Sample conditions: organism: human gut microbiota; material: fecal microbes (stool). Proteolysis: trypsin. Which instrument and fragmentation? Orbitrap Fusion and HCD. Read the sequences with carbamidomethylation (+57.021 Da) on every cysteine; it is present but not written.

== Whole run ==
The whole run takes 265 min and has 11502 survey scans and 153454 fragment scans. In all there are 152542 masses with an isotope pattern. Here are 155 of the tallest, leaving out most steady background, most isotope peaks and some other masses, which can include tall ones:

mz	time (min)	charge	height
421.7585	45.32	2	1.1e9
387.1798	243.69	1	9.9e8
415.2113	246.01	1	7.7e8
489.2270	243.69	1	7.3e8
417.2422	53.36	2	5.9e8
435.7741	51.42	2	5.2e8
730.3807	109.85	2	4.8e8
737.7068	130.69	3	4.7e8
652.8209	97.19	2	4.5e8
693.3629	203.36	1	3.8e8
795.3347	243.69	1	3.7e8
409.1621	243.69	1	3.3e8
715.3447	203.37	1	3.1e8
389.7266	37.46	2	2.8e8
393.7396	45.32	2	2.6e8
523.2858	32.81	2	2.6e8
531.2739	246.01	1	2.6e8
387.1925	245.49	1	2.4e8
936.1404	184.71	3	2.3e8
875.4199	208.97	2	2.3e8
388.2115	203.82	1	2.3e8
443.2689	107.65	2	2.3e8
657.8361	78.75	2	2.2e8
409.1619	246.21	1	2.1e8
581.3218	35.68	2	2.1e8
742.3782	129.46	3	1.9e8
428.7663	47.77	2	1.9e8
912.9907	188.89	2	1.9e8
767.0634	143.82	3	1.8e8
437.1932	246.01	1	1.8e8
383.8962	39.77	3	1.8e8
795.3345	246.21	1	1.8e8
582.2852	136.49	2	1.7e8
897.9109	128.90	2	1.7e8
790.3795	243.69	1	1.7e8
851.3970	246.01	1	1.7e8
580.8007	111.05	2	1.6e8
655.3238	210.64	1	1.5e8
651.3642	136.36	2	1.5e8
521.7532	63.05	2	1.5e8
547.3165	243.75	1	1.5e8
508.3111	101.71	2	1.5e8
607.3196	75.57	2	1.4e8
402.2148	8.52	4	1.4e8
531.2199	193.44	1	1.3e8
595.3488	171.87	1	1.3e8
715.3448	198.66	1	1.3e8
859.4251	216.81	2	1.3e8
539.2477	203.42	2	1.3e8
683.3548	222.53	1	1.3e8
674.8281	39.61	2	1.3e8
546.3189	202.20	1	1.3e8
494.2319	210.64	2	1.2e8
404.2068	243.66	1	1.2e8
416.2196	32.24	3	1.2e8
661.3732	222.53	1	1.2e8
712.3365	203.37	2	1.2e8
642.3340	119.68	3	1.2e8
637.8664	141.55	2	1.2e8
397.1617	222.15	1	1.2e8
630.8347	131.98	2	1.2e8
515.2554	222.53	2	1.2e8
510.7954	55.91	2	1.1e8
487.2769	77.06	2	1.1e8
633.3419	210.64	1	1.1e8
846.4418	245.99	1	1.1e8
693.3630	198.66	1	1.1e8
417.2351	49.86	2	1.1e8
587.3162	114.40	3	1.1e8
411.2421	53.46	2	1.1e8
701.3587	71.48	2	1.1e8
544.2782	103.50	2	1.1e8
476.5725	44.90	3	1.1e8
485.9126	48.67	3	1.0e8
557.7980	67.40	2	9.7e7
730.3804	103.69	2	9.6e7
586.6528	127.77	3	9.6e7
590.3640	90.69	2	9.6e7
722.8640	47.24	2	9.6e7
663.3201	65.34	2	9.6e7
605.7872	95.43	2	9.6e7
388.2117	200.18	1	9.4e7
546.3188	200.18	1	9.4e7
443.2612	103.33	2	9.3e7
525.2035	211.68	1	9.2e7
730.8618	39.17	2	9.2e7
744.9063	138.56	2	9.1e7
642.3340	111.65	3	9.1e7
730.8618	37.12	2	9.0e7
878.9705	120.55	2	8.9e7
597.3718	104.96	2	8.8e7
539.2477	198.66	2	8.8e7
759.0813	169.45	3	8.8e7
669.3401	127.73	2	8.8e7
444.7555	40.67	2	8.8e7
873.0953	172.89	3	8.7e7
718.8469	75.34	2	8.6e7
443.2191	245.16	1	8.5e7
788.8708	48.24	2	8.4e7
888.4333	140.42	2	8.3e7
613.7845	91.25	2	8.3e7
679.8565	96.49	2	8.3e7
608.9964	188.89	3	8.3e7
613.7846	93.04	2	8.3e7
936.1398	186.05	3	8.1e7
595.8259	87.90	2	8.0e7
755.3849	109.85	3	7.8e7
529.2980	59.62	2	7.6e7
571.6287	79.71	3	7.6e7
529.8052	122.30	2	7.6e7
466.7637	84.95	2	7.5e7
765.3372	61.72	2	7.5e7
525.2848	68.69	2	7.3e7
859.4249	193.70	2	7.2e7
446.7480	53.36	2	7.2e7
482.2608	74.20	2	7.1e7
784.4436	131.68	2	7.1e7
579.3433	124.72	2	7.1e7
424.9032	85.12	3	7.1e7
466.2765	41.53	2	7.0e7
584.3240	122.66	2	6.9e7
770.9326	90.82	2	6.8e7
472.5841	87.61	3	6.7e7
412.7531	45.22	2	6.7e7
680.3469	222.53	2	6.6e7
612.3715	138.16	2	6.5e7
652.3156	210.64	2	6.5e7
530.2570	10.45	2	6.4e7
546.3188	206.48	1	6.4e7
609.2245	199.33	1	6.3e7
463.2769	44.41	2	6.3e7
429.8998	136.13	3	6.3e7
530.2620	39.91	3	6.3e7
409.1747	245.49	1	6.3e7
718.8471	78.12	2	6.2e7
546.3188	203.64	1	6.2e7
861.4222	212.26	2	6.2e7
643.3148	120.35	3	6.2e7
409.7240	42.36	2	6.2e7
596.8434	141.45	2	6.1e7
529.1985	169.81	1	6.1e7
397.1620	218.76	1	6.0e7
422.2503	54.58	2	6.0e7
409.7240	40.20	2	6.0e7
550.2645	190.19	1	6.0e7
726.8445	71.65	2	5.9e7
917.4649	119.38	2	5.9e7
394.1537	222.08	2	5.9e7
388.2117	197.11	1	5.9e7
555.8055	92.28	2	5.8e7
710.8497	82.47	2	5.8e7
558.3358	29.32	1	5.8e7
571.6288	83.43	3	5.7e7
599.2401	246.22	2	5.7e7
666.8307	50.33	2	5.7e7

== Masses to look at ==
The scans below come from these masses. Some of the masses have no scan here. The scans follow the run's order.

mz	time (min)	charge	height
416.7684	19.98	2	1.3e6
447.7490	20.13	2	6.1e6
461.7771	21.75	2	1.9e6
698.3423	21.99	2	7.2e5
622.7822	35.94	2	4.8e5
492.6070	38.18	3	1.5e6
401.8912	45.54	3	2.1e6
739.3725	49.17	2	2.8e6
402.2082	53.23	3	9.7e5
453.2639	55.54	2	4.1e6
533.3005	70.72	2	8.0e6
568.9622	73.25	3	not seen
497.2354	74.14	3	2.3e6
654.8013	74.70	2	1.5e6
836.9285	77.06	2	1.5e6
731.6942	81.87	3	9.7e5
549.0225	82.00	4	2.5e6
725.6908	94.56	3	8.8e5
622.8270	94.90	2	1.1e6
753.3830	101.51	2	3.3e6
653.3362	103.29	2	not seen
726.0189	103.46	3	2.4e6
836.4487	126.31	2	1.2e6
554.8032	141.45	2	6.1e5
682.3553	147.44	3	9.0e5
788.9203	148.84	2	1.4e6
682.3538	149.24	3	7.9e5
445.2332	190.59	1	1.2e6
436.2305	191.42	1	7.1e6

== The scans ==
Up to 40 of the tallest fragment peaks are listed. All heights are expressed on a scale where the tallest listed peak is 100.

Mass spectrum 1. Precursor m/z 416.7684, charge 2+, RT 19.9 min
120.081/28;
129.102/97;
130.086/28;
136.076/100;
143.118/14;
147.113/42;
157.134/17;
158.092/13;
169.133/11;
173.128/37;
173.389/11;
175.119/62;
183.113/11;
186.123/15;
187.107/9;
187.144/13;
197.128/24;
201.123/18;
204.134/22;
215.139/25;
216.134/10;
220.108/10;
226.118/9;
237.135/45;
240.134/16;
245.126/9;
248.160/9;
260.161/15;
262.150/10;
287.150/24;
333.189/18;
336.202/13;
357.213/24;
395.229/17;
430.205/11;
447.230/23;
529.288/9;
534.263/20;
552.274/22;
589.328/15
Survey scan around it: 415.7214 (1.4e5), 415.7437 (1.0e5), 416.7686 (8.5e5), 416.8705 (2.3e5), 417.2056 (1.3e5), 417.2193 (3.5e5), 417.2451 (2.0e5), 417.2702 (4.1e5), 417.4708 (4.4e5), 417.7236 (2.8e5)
Candidates, best first: {"KPVIFTK": 0.35}
Peak annotations:
120.081	immonium F
129.102	y1-H2O
130.086	y1-NH3
147.113	y1
248.160	y2
395.229	y3

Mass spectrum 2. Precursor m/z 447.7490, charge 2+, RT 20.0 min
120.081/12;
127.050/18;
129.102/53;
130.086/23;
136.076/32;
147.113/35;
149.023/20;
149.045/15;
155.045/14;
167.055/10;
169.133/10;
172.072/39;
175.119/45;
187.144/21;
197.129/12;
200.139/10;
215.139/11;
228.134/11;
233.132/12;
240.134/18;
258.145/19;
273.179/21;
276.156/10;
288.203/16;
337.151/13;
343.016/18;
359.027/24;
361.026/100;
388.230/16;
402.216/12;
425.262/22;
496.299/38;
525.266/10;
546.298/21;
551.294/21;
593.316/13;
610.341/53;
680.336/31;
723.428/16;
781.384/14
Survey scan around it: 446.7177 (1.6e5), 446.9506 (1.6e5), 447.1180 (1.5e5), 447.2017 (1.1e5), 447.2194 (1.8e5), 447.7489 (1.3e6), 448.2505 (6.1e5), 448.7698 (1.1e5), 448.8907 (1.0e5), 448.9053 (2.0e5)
Candidates, best first: {"GNLNAHLR": 0.50, "GNINAHLR": 0.50}
Mass alone cannot separate the I and L versions.
Peak annotations (best match):
155.045	b2-NH3
172.072	b2
175.119	y1
288.203	y2
425.262	y3
496.299	y4
593.316	y5-NH3
610.341	y5
723.428	y6

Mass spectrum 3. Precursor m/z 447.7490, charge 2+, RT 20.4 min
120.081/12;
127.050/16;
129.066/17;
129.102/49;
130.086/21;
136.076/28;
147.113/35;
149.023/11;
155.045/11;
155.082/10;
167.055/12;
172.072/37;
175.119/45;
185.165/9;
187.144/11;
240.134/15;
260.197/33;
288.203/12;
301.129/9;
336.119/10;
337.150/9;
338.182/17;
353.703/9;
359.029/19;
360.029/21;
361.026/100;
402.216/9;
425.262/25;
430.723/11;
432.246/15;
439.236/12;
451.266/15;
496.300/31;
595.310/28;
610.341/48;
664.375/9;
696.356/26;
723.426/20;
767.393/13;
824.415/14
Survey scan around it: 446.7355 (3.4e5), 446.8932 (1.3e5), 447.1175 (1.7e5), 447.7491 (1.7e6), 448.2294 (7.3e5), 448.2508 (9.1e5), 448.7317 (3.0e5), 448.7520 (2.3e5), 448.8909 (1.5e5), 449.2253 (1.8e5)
Candidates, best first: {"GNLNAHLR": 0.50, "GNINAHLR": 0.50}
Mass alone cannot separate the I and L versions.
Peak annotations (best match):
155.045	b2-NH3
172.072	b2
175.119	y1
288.203	y2
353.703	y6-NH3²⁺
425.262	y3
439.236	parent-NH3²⁺
496.300	y4
610.341	y5
723.426	y6

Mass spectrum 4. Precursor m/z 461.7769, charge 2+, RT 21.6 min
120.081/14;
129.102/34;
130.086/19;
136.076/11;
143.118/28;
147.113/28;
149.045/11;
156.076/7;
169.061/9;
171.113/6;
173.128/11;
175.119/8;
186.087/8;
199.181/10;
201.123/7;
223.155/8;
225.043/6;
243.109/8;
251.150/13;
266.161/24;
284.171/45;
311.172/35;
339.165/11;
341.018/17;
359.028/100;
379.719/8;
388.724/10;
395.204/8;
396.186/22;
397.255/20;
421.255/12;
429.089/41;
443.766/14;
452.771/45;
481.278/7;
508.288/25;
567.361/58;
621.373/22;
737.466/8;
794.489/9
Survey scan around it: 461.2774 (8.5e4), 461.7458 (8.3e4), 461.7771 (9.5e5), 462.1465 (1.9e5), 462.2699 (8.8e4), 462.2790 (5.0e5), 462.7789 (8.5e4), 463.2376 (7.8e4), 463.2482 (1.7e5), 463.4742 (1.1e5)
Candidates, best first: {"QGGIGIIHK": 0.99}
Peak annotations:
129.102	y1-H2O
130.086	y1-NH3
143.118	internal GI-CO
147.113	y1
169.061	b2-NH3
171.113	internal GI
186.087	b2
223.155	internal IH-CO
243.109	b3
251.150	internal IH
266.161	y2-H2O
284.171	y2
339.165	b4-NH3
379.719	b8-H2O²⁺
388.724	b8²⁺
395.204	b5-H2O
396.186	b5-NH3
397.255	y3
421.255	internal GIIH
452.771	parent-H2O²⁺
508.288	b6-H2O
567.361	y5
621.373	b7-H2O
737.466	y7
794.489	y8

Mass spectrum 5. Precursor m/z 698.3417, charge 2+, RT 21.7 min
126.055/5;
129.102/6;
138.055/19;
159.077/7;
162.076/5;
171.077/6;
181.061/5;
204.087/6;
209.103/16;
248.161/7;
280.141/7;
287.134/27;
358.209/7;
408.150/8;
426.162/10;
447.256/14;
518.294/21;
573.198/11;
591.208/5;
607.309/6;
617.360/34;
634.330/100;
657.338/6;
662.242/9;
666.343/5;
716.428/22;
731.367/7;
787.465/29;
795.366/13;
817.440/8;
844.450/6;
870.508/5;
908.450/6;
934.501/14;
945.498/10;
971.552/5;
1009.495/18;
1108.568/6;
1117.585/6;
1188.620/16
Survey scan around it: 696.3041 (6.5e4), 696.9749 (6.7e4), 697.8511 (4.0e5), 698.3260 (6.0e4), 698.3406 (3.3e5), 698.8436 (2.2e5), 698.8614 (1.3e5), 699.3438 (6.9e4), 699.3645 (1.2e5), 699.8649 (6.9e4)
Candidates, best first: {"ESGSTM[Oxidation]AVVAAQTK": 0.99}
Peak annotations:
129.102	y1-H2O
248.161	y2
358.209	y3-H2O
447.256	y4
518.294	y5
591.208	b6-H2O
617.360	y6
662.242	b7-H2O
666.343	parent-CH4SO²⁺
716.428	y7
787.465	y8
870.508	y9-CH4SO
934.501	y9
971.552	y10-CH4SO

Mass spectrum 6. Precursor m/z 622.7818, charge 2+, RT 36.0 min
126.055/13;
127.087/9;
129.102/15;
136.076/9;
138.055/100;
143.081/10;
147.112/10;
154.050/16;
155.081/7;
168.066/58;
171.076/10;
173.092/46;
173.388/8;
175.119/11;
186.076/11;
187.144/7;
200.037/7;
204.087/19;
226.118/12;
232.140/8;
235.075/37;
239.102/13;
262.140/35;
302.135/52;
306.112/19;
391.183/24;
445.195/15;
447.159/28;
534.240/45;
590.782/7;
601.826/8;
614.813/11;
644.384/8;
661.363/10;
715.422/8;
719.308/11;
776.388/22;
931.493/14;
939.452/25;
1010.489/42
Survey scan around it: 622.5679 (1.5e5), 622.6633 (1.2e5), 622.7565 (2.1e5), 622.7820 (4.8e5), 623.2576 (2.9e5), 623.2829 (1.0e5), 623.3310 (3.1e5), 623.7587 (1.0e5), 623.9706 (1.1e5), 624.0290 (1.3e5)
Candidates, best first: {"SM[Oxidation]AYDNTTLGR": 0.99}
Peak annotations:
136.076	immonium Y
171.076	b2-CH4SO
175.119	y1
232.140	y2
235.075	b2
306.112	b3
590.782	parent-CH4SO²⁺
661.363	y6
776.388	y7
939.452	y8
1010.489	y9

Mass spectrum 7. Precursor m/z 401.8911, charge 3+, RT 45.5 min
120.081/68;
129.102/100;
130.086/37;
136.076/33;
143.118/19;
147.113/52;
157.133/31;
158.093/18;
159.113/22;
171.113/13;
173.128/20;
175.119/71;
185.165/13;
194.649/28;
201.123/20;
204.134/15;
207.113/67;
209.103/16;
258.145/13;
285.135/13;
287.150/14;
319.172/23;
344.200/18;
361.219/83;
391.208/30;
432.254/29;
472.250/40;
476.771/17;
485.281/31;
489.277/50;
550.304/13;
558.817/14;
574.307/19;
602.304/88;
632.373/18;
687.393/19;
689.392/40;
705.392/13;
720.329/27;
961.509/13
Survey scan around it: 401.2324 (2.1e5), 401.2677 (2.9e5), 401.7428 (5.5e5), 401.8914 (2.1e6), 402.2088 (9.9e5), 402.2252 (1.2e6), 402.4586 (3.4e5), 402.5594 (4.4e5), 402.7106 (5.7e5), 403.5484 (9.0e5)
Candidates, best first: {"SFRPNLQSVR": 0.99}
Peak annotations:
120.081	immonium F
158.093	y1-NH3
175.119	y1
207.113	a2
361.219	y3
391.208	b3
472.250	y4-NH3
476.771	y8-NH3²⁺
485.281	y8²⁺
489.277	y4
550.304	y9-NH3²⁺
558.817	y9²⁺
574.307	a5
602.304	b5

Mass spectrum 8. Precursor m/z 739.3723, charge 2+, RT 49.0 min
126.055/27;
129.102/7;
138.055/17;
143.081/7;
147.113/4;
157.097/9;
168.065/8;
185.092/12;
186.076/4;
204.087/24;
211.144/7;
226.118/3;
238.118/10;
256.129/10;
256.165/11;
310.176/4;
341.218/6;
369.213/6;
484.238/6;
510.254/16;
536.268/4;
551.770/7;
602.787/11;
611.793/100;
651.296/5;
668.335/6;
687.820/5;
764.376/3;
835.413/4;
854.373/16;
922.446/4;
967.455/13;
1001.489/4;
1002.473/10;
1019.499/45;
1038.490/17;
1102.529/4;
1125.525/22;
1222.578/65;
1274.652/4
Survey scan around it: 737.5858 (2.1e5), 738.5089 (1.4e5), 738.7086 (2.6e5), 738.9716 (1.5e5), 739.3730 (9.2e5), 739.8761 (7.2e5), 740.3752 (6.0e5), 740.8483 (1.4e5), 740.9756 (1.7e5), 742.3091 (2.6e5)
Candidates, best first: {"AAIPSALDTN[HexNAc]SSK": 0.35, "AAIPSALDTNSS[HexNAc]K": 0.10, "AAIPSALDTNS[HexNAc]SK": 0.10, "AAIPSALDT[HexNAc]NSSK": 0.10}
Same sequence; the site is what is uncertain.
Peak annotations (best match):
129.102	y1-H2O
143.081	b2
147.113	y1
157.097	internal PS-CO
185.092	internal PS
211.144	internal IP
238.118	internal PSA-H2O
256.129	internal PSA
256.165	b3
369.213	internal AIPS
484.238	internal PSALD
602.787	y10-H2O²⁺
611.793	y10²⁺
668.335	y11²⁺
854.373	y6
967.455	y7
1038.490	y8
1125.525	y9
1222.578	y10

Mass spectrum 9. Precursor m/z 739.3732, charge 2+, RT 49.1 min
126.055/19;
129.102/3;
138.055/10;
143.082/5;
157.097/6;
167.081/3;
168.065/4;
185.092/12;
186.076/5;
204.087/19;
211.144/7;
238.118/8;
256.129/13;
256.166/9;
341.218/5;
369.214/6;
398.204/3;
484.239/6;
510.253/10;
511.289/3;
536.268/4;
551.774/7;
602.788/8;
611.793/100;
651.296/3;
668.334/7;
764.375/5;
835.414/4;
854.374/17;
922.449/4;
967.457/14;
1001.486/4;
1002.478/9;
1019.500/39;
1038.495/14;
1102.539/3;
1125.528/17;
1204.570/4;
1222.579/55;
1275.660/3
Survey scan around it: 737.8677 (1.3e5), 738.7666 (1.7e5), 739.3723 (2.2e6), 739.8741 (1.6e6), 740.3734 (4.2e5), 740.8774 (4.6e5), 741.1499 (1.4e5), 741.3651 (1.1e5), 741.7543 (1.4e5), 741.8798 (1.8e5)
Candidates, best first: none found

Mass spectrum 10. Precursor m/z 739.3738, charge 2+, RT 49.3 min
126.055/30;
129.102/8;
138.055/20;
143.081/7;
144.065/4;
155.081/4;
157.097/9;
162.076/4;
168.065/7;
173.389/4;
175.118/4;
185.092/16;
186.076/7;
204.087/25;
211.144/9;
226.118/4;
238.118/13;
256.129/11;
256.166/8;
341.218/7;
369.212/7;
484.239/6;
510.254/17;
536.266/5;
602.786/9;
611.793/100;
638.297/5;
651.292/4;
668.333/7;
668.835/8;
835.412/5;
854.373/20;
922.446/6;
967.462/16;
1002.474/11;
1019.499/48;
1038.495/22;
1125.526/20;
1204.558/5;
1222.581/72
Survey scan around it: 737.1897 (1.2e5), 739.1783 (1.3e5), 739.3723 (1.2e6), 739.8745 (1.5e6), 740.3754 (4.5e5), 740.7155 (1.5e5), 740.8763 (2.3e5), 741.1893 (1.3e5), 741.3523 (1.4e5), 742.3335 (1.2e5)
Candidates, best first: unassigned

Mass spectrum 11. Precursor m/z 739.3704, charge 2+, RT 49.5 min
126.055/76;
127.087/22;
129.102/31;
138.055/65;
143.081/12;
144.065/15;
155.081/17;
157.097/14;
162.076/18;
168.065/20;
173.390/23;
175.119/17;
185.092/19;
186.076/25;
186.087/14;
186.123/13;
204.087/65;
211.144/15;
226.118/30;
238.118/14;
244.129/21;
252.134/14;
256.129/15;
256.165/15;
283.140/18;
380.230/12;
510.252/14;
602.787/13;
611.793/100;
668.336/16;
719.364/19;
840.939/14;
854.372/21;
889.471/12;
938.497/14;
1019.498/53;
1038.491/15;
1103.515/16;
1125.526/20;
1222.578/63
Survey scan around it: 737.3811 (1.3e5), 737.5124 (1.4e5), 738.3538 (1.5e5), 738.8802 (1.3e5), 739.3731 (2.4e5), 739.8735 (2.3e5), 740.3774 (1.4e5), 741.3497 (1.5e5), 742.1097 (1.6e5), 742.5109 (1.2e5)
Candidates, best first: {"AAIPSALDTN[HexNAc]SSK": 0.20, "AAIPSALDTNSS[HexNAc]K": 0.05, "AAIPSALDTNS[HexNAc]SK": 0.05, "AAIPSALDT[HexNAc]NSSK": 0.05}
Same sequence; the site is what is uncertain.
Peak annotations (best match):
129.102	y1-H2O
143.081	b2
238.118	internal PSA-H2O
256.129	internal PSA
256.165	b3
602.787	y10-H2O²⁺
611.793	y10²⁺
668.336	y11²⁺
854.372	y6
1038.491	y8
1125.526	y9
1222.578	y10

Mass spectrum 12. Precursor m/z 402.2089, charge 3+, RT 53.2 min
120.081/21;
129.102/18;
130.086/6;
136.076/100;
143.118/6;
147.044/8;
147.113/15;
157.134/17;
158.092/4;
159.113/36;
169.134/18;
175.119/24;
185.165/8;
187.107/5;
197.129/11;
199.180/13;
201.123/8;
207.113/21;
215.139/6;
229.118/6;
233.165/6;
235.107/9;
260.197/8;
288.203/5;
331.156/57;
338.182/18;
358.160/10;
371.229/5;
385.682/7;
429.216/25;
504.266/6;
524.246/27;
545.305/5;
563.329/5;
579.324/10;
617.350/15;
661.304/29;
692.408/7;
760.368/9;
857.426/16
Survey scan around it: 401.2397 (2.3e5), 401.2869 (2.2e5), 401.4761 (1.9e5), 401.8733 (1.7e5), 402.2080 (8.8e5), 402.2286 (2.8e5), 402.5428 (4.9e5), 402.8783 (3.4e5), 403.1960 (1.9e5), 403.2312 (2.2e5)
Candidates, best first: {"YAIPVHGEYR": 0.99}
Peak annotations:
136.076	immonium Y
158.092	y1-NH3
169.134	internal PV-CO
175.119	y1
197.129	internal PV
207.113	a2
235.107	b2
331.156	y5²⁺
338.182	y2
429.216	y7²⁺
524.246	y4
661.304	y5
760.368	y6
857.426	y7

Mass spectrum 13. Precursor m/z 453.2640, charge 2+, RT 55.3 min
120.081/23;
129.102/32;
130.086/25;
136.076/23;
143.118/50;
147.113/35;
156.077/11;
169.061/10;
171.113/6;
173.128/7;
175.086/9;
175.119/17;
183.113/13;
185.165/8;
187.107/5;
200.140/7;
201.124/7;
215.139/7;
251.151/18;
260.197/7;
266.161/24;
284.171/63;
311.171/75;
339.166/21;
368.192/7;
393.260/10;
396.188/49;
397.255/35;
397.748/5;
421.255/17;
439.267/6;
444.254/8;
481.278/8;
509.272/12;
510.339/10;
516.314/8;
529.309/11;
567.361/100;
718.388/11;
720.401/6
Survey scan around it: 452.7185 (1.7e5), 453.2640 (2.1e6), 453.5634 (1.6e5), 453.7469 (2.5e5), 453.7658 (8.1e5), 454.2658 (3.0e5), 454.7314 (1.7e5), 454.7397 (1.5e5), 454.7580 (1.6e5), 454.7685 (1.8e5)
Compared with scan 4, this peptide measures about 17.03 Da lighter. Recurring here: that scan's y1, y2, y3 and y5. Shifted by that mass: scan 4's b2 to 169.061.
Candidates, best first: {"[Gln->pyro-Glu]-QGGIGIIHK": 0.99}
Peak annotations:
129.102	y1-H2O
130.086	y1-NH3
143.118	internal GI-CO
147.113	y1
169.061	b2
171.113	internal GI
251.151	internal IH
266.161	y2-H2O
284.171	y2
311.171	a4
339.166	b4
368.192	a5
396.188	b5
397.255	y3
397.748	y8²⁺
421.255	internal GIIH
444.254	parent-H2O²⁺
481.278	a6
509.272	b6
510.339	y4
567.361	y5

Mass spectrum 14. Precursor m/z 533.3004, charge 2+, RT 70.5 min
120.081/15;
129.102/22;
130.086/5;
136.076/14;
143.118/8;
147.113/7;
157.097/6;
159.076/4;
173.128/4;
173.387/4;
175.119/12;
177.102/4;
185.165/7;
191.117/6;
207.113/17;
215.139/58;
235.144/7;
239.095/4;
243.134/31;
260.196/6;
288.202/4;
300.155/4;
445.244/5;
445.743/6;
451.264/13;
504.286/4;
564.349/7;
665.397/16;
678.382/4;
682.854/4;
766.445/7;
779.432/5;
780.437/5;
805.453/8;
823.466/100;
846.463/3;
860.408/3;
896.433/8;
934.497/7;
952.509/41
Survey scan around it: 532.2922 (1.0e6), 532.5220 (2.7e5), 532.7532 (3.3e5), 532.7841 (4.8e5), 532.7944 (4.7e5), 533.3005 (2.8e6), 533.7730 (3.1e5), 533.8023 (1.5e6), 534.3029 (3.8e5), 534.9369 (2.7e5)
Candidates, best first: {"IEGTTLYIR": 0.99}
Peak annotations:
136.076	immonium Y
159.076	internal GT
175.119	y1
215.139	a2
243.134	b2
288.202	y2
300.155	b3
451.264	y3
564.349	y4
665.397	y5
766.445	y6
805.453	y7-H2O
823.466	y7
934.497	y8-H2O
952.509	y8

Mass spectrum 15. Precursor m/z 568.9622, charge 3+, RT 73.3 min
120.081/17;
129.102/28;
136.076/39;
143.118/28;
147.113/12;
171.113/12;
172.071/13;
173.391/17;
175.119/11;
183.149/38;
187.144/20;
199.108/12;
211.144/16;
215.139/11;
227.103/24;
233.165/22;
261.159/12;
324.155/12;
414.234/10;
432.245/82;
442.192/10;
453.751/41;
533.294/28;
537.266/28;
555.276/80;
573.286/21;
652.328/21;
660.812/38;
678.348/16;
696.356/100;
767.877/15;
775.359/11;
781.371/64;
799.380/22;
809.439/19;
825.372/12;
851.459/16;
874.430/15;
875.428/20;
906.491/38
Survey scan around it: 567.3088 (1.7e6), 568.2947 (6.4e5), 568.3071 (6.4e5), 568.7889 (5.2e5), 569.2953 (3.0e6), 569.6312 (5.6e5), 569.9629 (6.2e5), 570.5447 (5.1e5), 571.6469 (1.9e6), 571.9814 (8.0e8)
Candidates, best first: {"ESDKLPEPIYTPSTK": 0.99}
Peak annotations:
129.102	y1-H2O
136.076	immonium Y
147.113	y1
171.113	internal TP-CO
183.149	internal LP-CO
199.108	internal TP
211.144	internal LP
227.103	internal PE
324.155	internal PEP
414.234	y4-H2O
432.245	y4
442.192	b4-H2O
453.751	y8²⁺
533.294	y5
555.276	b5-H2O
573.286	b5
652.328	b6-H2O
678.348	y6-H2O
696.356	y6
781.371	b7-H2O
799.380	b7
809.439	y7
906.491	y8

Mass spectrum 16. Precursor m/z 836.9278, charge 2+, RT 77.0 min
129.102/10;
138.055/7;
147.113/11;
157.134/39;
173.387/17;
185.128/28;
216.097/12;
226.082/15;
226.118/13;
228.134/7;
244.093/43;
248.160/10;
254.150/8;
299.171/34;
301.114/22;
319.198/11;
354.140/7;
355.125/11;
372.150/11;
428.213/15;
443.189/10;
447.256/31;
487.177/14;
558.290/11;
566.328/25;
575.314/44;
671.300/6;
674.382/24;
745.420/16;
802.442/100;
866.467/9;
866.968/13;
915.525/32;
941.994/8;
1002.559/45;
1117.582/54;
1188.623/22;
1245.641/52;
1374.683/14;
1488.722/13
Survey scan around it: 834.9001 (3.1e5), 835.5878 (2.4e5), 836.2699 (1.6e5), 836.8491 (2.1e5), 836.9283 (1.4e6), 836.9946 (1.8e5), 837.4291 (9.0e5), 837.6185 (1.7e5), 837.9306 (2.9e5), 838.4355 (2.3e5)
Candidates, best first: {"AVQEENSQELVALSR": 0.70}
Peak annotations:
299.171	b3
428.213	b4
671.300	b6
915.525	y8
1002.559	y9
1245.641	y11
1374.683	y12

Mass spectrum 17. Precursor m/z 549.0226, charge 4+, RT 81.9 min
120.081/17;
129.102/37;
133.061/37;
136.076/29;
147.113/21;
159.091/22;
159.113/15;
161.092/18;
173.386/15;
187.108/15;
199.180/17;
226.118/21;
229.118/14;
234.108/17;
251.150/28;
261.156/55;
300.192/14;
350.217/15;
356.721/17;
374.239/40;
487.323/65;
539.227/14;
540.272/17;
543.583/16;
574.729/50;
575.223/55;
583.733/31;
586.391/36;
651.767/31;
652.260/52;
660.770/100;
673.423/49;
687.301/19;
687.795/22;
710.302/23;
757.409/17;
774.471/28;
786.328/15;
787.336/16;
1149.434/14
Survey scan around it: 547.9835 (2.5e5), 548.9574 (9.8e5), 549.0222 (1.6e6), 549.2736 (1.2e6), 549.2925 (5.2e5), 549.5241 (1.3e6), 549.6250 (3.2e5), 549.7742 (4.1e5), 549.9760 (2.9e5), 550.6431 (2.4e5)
Candidates, best first: {"QDHNGFSHQDPGVTSVLLNK": 0.99}
Peak annotations:
120.081	immonium F
129.102	y1-H2O
147.113	y1
159.113	internal SV-CO
187.108	internal SV
261.156	y2
300.192	internal SVL
374.239	y3
487.323	y4
574.729	b10-H2O²⁺
575.223	b10-NH3²⁺
583.733	b10²⁺
586.391	y5
651.767	b12-H2O²⁺
652.260	b12-NH3²⁺
660.770	b12²⁺
673.423	y6
710.302	b13²⁺
774.471	y7
1149.434	b10-NH3

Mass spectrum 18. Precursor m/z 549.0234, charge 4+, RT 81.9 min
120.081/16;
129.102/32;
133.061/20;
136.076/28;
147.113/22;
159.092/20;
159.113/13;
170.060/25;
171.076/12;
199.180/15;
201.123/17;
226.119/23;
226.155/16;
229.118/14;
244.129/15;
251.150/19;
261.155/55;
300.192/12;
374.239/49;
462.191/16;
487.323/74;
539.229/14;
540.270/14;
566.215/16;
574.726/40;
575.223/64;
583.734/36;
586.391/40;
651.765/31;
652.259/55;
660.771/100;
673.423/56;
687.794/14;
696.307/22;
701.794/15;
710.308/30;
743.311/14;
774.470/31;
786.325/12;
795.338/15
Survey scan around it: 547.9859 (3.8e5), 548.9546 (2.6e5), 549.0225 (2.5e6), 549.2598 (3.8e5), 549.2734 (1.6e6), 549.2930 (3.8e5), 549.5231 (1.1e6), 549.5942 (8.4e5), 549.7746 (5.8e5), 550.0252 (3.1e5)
Same precursor as scan 17 and at about the same time. The peaks in common include scan 17's b13²⁺, y1, y2, y3, y4, y5, y6 and y7.
Candidates, best first: {"QDHNGFSHQDPGVTSVLLNK": 0.99}
Peak annotations:
120.081	immonium F
129.102	y1-H2O
147.113	y1
201.123	internal VT
244.129	y2-NH3
261.155	y2
300.192	internal SVL
374.239	y3
462.191	b8²⁺
487.323	y4
574.726	b10-H2O²⁺
575.223	b10-NH3²⁺
583.734	b10²⁺
586.391	y5
651.765	b12-H2O²⁺
652.259	b12-NH3²⁺
660.771	b12²⁺
673.423	y6
701.794	b13-NH3²⁺
710.308	b13²⁺
774.470	y7
795.338	b15-H2O²⁺

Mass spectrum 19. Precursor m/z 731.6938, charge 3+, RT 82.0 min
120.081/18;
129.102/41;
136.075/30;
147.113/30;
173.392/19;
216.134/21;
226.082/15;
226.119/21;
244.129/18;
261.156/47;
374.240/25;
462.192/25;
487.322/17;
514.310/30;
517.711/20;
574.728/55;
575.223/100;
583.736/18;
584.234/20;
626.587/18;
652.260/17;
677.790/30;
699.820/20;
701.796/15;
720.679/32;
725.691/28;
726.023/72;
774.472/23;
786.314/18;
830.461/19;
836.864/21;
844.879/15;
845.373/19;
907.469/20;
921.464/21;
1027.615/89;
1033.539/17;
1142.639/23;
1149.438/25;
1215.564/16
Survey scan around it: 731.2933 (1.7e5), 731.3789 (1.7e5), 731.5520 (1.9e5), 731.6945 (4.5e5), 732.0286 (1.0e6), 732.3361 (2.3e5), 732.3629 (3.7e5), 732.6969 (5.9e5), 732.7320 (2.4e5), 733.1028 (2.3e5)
The same neutral mass as scan 17, in a different charge state and at about the same time. The peaks in common include that scan's b10²⁺, y1, y2, y3, y4 and y7.
Candidates, best first: {"QDHNGFSHQDPGVTSVLLNK": 0.90}
Peak annotations:
120.081	immonium F
129.102	y1-H2O
147.113	y1
226.082	b2-H2O
244.129	y2-NH3
261.156	y2
374.240	y3
462.192	b8²⁺
487.322	y4
514.310	y10²⁺
517.711	b9-NH3²⁺
574.728	b10-H2O²⁺
575.223	b10-NH3²⁺
583.736	b10²⁺
584.234	b10²⁺ M+1
652.260	b12-NH3²⁺
701.796	b13-NH3²⁺
725.691	parent-H2O³⁺
726.023	parent-NH3³⁺
774.472	y7
786.314	b7
844.879	b16-H2O²⁺
845.373	b16-NH3²⁺
1027.615	y10
1142.639	y11
1149.438	b10-NH3

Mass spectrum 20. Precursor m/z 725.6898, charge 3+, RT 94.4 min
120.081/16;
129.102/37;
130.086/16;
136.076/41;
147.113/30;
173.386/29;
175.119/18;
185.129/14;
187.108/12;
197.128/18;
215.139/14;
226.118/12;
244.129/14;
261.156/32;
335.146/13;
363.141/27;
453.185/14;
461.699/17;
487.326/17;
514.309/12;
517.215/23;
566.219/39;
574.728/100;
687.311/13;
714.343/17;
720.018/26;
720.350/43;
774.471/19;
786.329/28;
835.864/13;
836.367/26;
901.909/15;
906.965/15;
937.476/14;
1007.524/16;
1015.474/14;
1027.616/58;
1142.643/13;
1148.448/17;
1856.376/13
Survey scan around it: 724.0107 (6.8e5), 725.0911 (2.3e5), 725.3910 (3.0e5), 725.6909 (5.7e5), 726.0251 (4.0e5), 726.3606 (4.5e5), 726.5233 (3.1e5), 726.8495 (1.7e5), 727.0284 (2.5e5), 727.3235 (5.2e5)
Candidates, best first: {"QD[Dehydrated]HNGFSHQDPGVTSVLLNK": 0.35}
Peak annotations:
120.081	immonium F
129.102	y1-H2O
130.086	y1-NH3
147.113	y1
187.108	internal SV
244.129	y2-NH3
261.156	y2
335.146	a3
363.141	b3
453.185	b8²⁺
487.326	y4
514.309	y10²⁺
517.215	b9²⁺
566.219	b10-NH3²⁺
574.728	b10²⁺
720.018	parent-NH3³⁺
720.350	parent-NH3³⁺ M+1
774.471	y7
786.329	b15-H2O²⁺
835.864	b16-H2O²⁺
836.367	b16-NH3²⁺
906.965	y17²⁺
1027.616	y10
1142.643	y11
1148.448	b10

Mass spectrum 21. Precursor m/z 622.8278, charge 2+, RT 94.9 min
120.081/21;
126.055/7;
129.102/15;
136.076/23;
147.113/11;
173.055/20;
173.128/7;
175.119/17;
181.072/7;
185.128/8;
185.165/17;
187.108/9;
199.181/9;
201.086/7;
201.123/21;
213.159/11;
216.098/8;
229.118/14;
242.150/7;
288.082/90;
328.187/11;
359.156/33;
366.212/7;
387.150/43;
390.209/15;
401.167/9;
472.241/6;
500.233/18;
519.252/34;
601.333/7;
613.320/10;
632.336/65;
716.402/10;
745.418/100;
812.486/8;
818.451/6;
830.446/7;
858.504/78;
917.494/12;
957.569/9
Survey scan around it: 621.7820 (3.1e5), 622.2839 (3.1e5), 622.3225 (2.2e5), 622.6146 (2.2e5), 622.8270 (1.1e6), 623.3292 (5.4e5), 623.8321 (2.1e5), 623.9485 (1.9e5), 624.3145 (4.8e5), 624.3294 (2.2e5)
Candidates, best first: {"DGDIVLLENTR": 0.99}
Peak annotations:
173.055	b2
175.119	y1
185.165	internal IV-CO
201.123	internal DI-CO
213.159	internal IV
216.098	internal NT
229.118	internal DI
288.082	b3
328.187	internal DIV
390.209	y3
401.167	b4
472.241	a5
500.233	b5
519.252	y4
613.320	b6
632.336	y5
745.418	y6
957.569	y8

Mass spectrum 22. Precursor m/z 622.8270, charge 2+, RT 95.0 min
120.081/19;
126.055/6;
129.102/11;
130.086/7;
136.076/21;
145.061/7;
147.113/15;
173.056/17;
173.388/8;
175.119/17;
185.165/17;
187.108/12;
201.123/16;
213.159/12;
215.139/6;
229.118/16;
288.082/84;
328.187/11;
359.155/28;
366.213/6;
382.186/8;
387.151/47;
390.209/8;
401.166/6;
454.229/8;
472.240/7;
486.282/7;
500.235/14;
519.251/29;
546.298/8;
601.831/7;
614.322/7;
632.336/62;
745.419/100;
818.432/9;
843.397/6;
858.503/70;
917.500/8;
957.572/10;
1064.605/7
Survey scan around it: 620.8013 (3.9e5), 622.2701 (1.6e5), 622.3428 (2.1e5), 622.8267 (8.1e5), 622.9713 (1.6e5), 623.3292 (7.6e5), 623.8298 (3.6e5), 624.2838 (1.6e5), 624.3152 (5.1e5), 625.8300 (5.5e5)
The same precursor as scan 21 and at about the same time. Recurring here: scan 21's b4, b5, y1, y3, y4, y5, y6 and y8.
Candidates, best first: {"DGDIVLLENTR": 0.99}
Peak annotations:
145.061	a2
173.056	b2
175.119	y1
185.165	internal IV-CO
201.123	internal DI-CO
213.159	internal IV
229.118	internal DI
288.082	b3
328.187	internal DIV
390.209	y3
401.166	b4
472.240	a5
500.235	b5
519.251	y4
632.336	y5
745.419	y6
957.572	y8

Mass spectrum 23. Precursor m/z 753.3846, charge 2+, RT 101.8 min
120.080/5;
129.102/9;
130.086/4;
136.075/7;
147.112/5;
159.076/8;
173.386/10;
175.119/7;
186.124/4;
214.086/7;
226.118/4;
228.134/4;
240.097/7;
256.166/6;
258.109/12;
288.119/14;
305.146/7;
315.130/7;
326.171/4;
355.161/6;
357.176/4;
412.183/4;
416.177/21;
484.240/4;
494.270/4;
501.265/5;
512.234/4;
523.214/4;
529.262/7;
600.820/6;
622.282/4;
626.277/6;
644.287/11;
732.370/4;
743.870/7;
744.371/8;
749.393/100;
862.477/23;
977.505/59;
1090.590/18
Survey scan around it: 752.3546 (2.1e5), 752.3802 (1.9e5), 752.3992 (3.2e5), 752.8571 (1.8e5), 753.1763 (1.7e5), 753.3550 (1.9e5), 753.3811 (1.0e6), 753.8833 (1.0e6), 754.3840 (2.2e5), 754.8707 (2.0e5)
Candidates, best first: {"TGEQIDIPASYGVR": 0.99}
Peak annotations:
136.075	immonium Y
159.076	b2
175.119	y1
240.097	internal EQ-H2O
258.109	internal EQ
288.119	b3
315.130	internal GEQ
326.171	internal DIP
357.176	internal QID
416.177	b4
494.270	y4
501.265	a5
512.234	b5-NH3
529.262	b5
600.820	y11-H2O²⁺
626.277	b6-H2O
644.287	b6
732.370	y7-NH3
744.371	parent-H2O²⁺
749.393	y7
862.477	y8
977.505	y9
1090.590	y10

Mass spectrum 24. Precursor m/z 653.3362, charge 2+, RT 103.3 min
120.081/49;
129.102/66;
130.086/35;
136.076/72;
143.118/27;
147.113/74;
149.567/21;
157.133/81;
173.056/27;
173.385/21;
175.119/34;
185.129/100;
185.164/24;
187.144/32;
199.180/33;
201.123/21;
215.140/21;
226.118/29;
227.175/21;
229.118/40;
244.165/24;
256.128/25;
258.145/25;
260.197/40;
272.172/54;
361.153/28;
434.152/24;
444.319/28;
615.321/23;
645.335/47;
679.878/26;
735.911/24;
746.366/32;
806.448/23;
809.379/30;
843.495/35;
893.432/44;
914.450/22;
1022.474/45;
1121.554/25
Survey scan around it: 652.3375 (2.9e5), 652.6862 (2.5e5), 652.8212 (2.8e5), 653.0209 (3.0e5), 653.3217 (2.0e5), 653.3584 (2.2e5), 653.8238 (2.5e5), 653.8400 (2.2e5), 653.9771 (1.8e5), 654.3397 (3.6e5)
Candidates, best first: {"ALVEFENLDQK": 0.90}
Peak annotations:
120.081	immonium F
129.102	y1-H2O
130.086	y1-NH3
147.113	y1
157.133	a2
185.129	b2
258.145	y2-NH3
746.366	y6
893.432	y7
1022.474	y8
1121.554	y9

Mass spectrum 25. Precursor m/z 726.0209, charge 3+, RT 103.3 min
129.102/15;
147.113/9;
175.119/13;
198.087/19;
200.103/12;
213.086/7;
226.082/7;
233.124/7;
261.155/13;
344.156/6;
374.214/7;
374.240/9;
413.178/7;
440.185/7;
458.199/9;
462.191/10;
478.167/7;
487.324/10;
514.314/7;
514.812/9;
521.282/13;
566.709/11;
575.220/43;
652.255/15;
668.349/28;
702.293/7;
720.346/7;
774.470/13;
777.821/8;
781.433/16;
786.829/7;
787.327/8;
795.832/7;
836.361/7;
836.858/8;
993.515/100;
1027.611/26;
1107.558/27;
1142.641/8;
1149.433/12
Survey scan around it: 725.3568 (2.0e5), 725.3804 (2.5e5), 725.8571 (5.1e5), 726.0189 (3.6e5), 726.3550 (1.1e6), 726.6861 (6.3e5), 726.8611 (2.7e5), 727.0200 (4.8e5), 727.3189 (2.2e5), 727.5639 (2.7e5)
Compared with scan 19, the neutral mass is about 17.02 Da lighter. Recurring here: that scan's y1, y2, y3, y4, y7, y10, y10²⁺ and y11. Shifted by that mass, divided by the ion's charge: scan 19's b10²⁺ to 575.220.
Candidates, best first: {"[Gln->pyro-Glu]-QDHNGFSHQDPGVTSVLLNK": 0.99}
Peak annotations:
129.102	y1-H2O
147.113	y1
213.086	internal DP
261.155	y2
374.240	y3
478.167	b4
487.324	y4
514.314	y10²⁺
514.812	y10²⁺ M+1
566.709	b10-NH3²⁺
575.220	b10²⁺
652.255	b12²⁺
720.346	parent-NH3³⁺
774.470	y7
786.829	b15-H2O²⁺
787.327	b15-H2O²⁺ M+1
795.832	b15²⁺
836.361	b16-H2O²⁺
836.858	b16-NH3²⁺
1027.611	y10
1142.641	y11
1149.433	b10
Likely co-fragmented peptide: GSAQNPDIFFQAR/2 at m/z 725.86, with y1 175.119, b4 344.156, y3 374.214, b5 458.199, y4 521.282, y5 668.349, y6 781.433, y8 993.515, y9 1107.558

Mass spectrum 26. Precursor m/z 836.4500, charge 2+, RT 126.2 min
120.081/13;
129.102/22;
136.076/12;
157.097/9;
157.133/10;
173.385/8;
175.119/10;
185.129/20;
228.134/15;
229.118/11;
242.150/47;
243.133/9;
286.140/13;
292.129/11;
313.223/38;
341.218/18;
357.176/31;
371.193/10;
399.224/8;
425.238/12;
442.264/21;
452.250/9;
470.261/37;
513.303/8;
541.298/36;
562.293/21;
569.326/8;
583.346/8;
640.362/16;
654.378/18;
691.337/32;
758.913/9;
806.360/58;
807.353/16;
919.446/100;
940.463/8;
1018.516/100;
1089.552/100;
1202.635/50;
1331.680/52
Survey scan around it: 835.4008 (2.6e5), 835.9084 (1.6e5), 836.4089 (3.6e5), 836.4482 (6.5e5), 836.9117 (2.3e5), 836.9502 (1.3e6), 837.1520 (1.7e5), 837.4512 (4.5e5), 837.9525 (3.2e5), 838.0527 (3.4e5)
Candidates, best first: {"IAGVELAVIDENTTAR": 0.99}
Peak annotations:
129.102	internal GV-CO
157.097	internal GV
157.133	a2
175.119	y1
185.129	b2
228.134	internal AGV
229.118	internal VE
242.150	b3
243.133	internal EL
286.140	internal GVE
313.223	a4
341.218	b4
357.176	internal AGVE
399.224	internal GVEL
442.264	a5
452.250	b5-H2O
470.261	b5
562.293	y5
583.346	b6
654.378	b7
691.337	y6
806.360	y7
919.446	y8
1018.516	y9
1089.552	y10
1202.635	y11
1331.680	y12

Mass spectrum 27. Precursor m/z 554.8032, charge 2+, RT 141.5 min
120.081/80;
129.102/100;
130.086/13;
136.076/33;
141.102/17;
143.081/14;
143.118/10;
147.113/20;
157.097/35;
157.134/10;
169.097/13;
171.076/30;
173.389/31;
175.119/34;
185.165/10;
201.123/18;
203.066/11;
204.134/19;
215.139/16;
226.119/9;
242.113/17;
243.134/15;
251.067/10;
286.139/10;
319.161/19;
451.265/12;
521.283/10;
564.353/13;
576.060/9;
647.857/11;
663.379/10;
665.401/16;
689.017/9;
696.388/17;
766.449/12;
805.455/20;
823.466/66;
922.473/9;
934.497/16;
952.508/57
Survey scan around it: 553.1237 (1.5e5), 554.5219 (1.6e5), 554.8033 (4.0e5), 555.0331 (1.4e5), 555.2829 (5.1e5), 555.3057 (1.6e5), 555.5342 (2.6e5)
Compared with scan 14, this peptide measures about 43.01 Da heavier. The peaks in common include that scan's y1, y3, y4, y5, y6, y7 and y8. Moved by the same mass: scan 14's b2 to 286.139.
Candidates, best first: {"[Carbamyl]-IEGTTLYIR": 0.85}
Peak annotations:
129.102	a1
136.076	immonium Y
157.097	b1
175.119	y1
215.139	internal TL
286.139	b2
451.265	y3
564.353	y4
665.401	y5
766.449	y6
805.455	y7-H2O
823.466	y7
934.497	b8
952.508	y8

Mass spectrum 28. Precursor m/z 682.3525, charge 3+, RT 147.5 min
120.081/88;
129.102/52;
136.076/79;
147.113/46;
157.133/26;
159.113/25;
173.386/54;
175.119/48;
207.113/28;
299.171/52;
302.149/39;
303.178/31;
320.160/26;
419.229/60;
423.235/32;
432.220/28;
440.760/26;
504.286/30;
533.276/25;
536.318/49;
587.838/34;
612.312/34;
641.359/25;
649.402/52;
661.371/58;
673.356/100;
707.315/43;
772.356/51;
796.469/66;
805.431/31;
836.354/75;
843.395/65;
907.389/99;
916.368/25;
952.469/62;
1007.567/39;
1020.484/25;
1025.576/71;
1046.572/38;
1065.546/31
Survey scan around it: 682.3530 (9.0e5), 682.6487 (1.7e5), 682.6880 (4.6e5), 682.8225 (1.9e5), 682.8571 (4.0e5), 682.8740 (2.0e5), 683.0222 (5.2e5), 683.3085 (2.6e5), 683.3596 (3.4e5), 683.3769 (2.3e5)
Candidates, best first: {"SVVHILFTQIAEQM[Oxidation]EQR": 0.99}
Peak annotations:
120.081	immonium F
159.113	a2
175.119	y1
303.178	y2
423.235	b4
432.220	y3
504.286	b9-H2O²⁺
536.318	b5
649.402	b6
707.315	y5
772.356	y6-CH4SO
796.469	b7
836.354	y6
843.395	y7-CH4SO
907.389	y7
1007.567	b9-H2O
1020.484	y8
1025.576	b9

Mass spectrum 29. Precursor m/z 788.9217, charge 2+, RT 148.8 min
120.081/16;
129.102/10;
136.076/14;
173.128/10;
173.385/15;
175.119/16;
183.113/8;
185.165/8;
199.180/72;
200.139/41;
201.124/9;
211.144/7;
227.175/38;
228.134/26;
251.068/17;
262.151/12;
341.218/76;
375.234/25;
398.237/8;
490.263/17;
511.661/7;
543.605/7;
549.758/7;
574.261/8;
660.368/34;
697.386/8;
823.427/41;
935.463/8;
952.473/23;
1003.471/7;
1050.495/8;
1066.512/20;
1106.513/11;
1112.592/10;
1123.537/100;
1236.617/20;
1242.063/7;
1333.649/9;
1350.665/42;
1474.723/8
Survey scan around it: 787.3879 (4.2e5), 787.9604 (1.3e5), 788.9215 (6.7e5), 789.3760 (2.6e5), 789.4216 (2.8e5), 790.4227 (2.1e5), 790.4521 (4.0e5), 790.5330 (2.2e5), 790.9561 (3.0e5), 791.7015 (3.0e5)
Candidates, best first: {"LINLGNEYGLDLSR": 0.99}
Peak annotations:
136.076	immonium Y
173.128	internal LS-CO
175.119	y1
183.113	internal LS-H2O
199.180	a2
200.139	internal IN-CO
201.124	internal LS
227.175	b2
228.134	internal IN
262.151	y2
341.218	b3
375.234	y3
398.237	internal INLG
490.263	y4
660.368	y6
823.427	y7
952.473	y8
1066.512	y9
1106.513	y10-NH3
1123.537	y10
1236.617	y11
1333.649	y12-NH3
1350.665	y12

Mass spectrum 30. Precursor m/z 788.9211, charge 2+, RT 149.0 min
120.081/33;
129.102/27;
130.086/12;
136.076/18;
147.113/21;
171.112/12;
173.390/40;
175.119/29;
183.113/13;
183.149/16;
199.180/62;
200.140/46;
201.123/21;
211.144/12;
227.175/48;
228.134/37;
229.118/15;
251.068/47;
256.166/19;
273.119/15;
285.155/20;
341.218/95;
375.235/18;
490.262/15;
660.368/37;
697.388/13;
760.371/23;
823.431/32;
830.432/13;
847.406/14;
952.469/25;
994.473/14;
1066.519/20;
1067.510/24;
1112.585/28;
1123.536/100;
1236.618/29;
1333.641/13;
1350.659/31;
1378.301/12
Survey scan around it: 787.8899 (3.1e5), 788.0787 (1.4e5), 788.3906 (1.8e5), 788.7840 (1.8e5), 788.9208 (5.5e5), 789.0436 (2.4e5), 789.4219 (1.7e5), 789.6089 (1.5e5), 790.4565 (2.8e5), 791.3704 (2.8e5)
Same precursor as scan 29 and at about the same time. Shared peaks include that scan's y4, y6, y7, y8, y9, y10, y11 and y12.
Candidates, best first: {"LINLGNEYGLDLSR": 0.99}
Peak annotations:
136.076	immonium Y
171.112	internal LG
175.119	y1
183.113	internal LS-H2O
199.180	a2
200.140	internal IN-CO
201.123	internal LS
227.175	b2
228.134	internal IN
229.118	internal LD
285.155	internal NLG
341.218	b3
375.235	y3
490.262	y4
660.368	y6
823.431	y7
952.469	y8
1066.519	y9
1123.536	y10
1236.618	y11
1333.641	y12-NH3
1350.659	y12

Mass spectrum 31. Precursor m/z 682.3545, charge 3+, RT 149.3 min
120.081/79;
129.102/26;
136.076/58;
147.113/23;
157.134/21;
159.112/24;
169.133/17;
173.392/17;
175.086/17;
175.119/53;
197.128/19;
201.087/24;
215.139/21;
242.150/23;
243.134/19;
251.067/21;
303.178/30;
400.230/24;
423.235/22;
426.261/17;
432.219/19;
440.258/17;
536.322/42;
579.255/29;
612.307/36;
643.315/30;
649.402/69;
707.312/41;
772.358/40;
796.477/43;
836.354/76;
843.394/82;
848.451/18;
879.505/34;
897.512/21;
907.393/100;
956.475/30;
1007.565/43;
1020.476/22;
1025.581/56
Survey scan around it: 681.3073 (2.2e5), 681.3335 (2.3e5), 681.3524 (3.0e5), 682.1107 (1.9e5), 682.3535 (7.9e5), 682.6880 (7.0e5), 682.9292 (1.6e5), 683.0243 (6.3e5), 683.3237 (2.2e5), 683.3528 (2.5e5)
The same precursor as scan 28, but 2 min later. The peaks in common include scan 28's b9, y1, y2, y3, y5, y6, y7 and y8.
Candidates, best first: {"SVVHILFTQIAEQM[Oxidation]EQR": 0.99}
Peak annotations:
120.081	immonium F
159.112	a2
175.119	y1
201.087	internal AE
242.150	internal QI
303.178	y2
423.235	b4
432.219	y3
440.258	b8-H2O²⁺
536.322	b5
579.255	y4
643.315	y5-CH4SO
649.402	b6
707.312	y5
772.358	y6-CH4SO
796.477	b7
836.354	y6
843.394	y7-CH4SO
879.505	b8-H2O
897.512	b8
907.393	y7
956.475	y8-CH4SO
1007.565	b9-H2O
1020.476	y8
1025.581	b9

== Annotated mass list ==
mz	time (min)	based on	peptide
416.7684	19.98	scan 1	KPVIFTK (only a guess)
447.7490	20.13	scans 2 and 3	GNLNAHLR (I or L uncertain)
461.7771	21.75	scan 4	QGGIGIIHK
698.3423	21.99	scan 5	ESGSTM[Oxidation]AVVAAQTK
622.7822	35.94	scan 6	SM[Oxidation]AYDNTTLGR
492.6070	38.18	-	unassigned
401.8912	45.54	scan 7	SFRPNLQSVR
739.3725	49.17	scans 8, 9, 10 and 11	AAIPSALDTN[HexNAc]SSK (only a guess)
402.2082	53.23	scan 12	YAIPVHGEYR
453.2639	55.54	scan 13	[Gln->pyro-Glu]-QGGIGIIHK
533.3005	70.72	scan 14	IEGTTLYIR
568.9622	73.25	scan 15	ESDKLPEPIYTPSTK
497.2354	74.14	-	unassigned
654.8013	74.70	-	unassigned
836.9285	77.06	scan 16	AVQEENSQELVALSR (uncertain)
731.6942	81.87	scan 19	QDHNGFSHQDPGVTSVLLNK
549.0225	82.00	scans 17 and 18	QDHNGFSHQDPGVTSVLLNK
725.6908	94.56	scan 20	QD[Dehydrated]HNGFSHQDPGVTSVLLNK (only a guess)
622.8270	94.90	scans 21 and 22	DGDIVLLENTR
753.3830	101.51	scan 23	TGEQIDIPASYGVR
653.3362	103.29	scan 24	ALVEFENLDQK
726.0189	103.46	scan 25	[Gln->pyro-Glu]-QDHNGFSHQDPGVTSVLLNK
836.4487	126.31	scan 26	IAGVELAVIDENTTAR
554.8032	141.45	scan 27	[Carbamyl]-IEGTTLYIR
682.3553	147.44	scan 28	SVVHILFTQIAEQM[Oxidation]EQR
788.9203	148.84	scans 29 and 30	LINLGNEYGLDLSR
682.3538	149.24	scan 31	SVVHILFTQIAEQM[Oxidation]EQR
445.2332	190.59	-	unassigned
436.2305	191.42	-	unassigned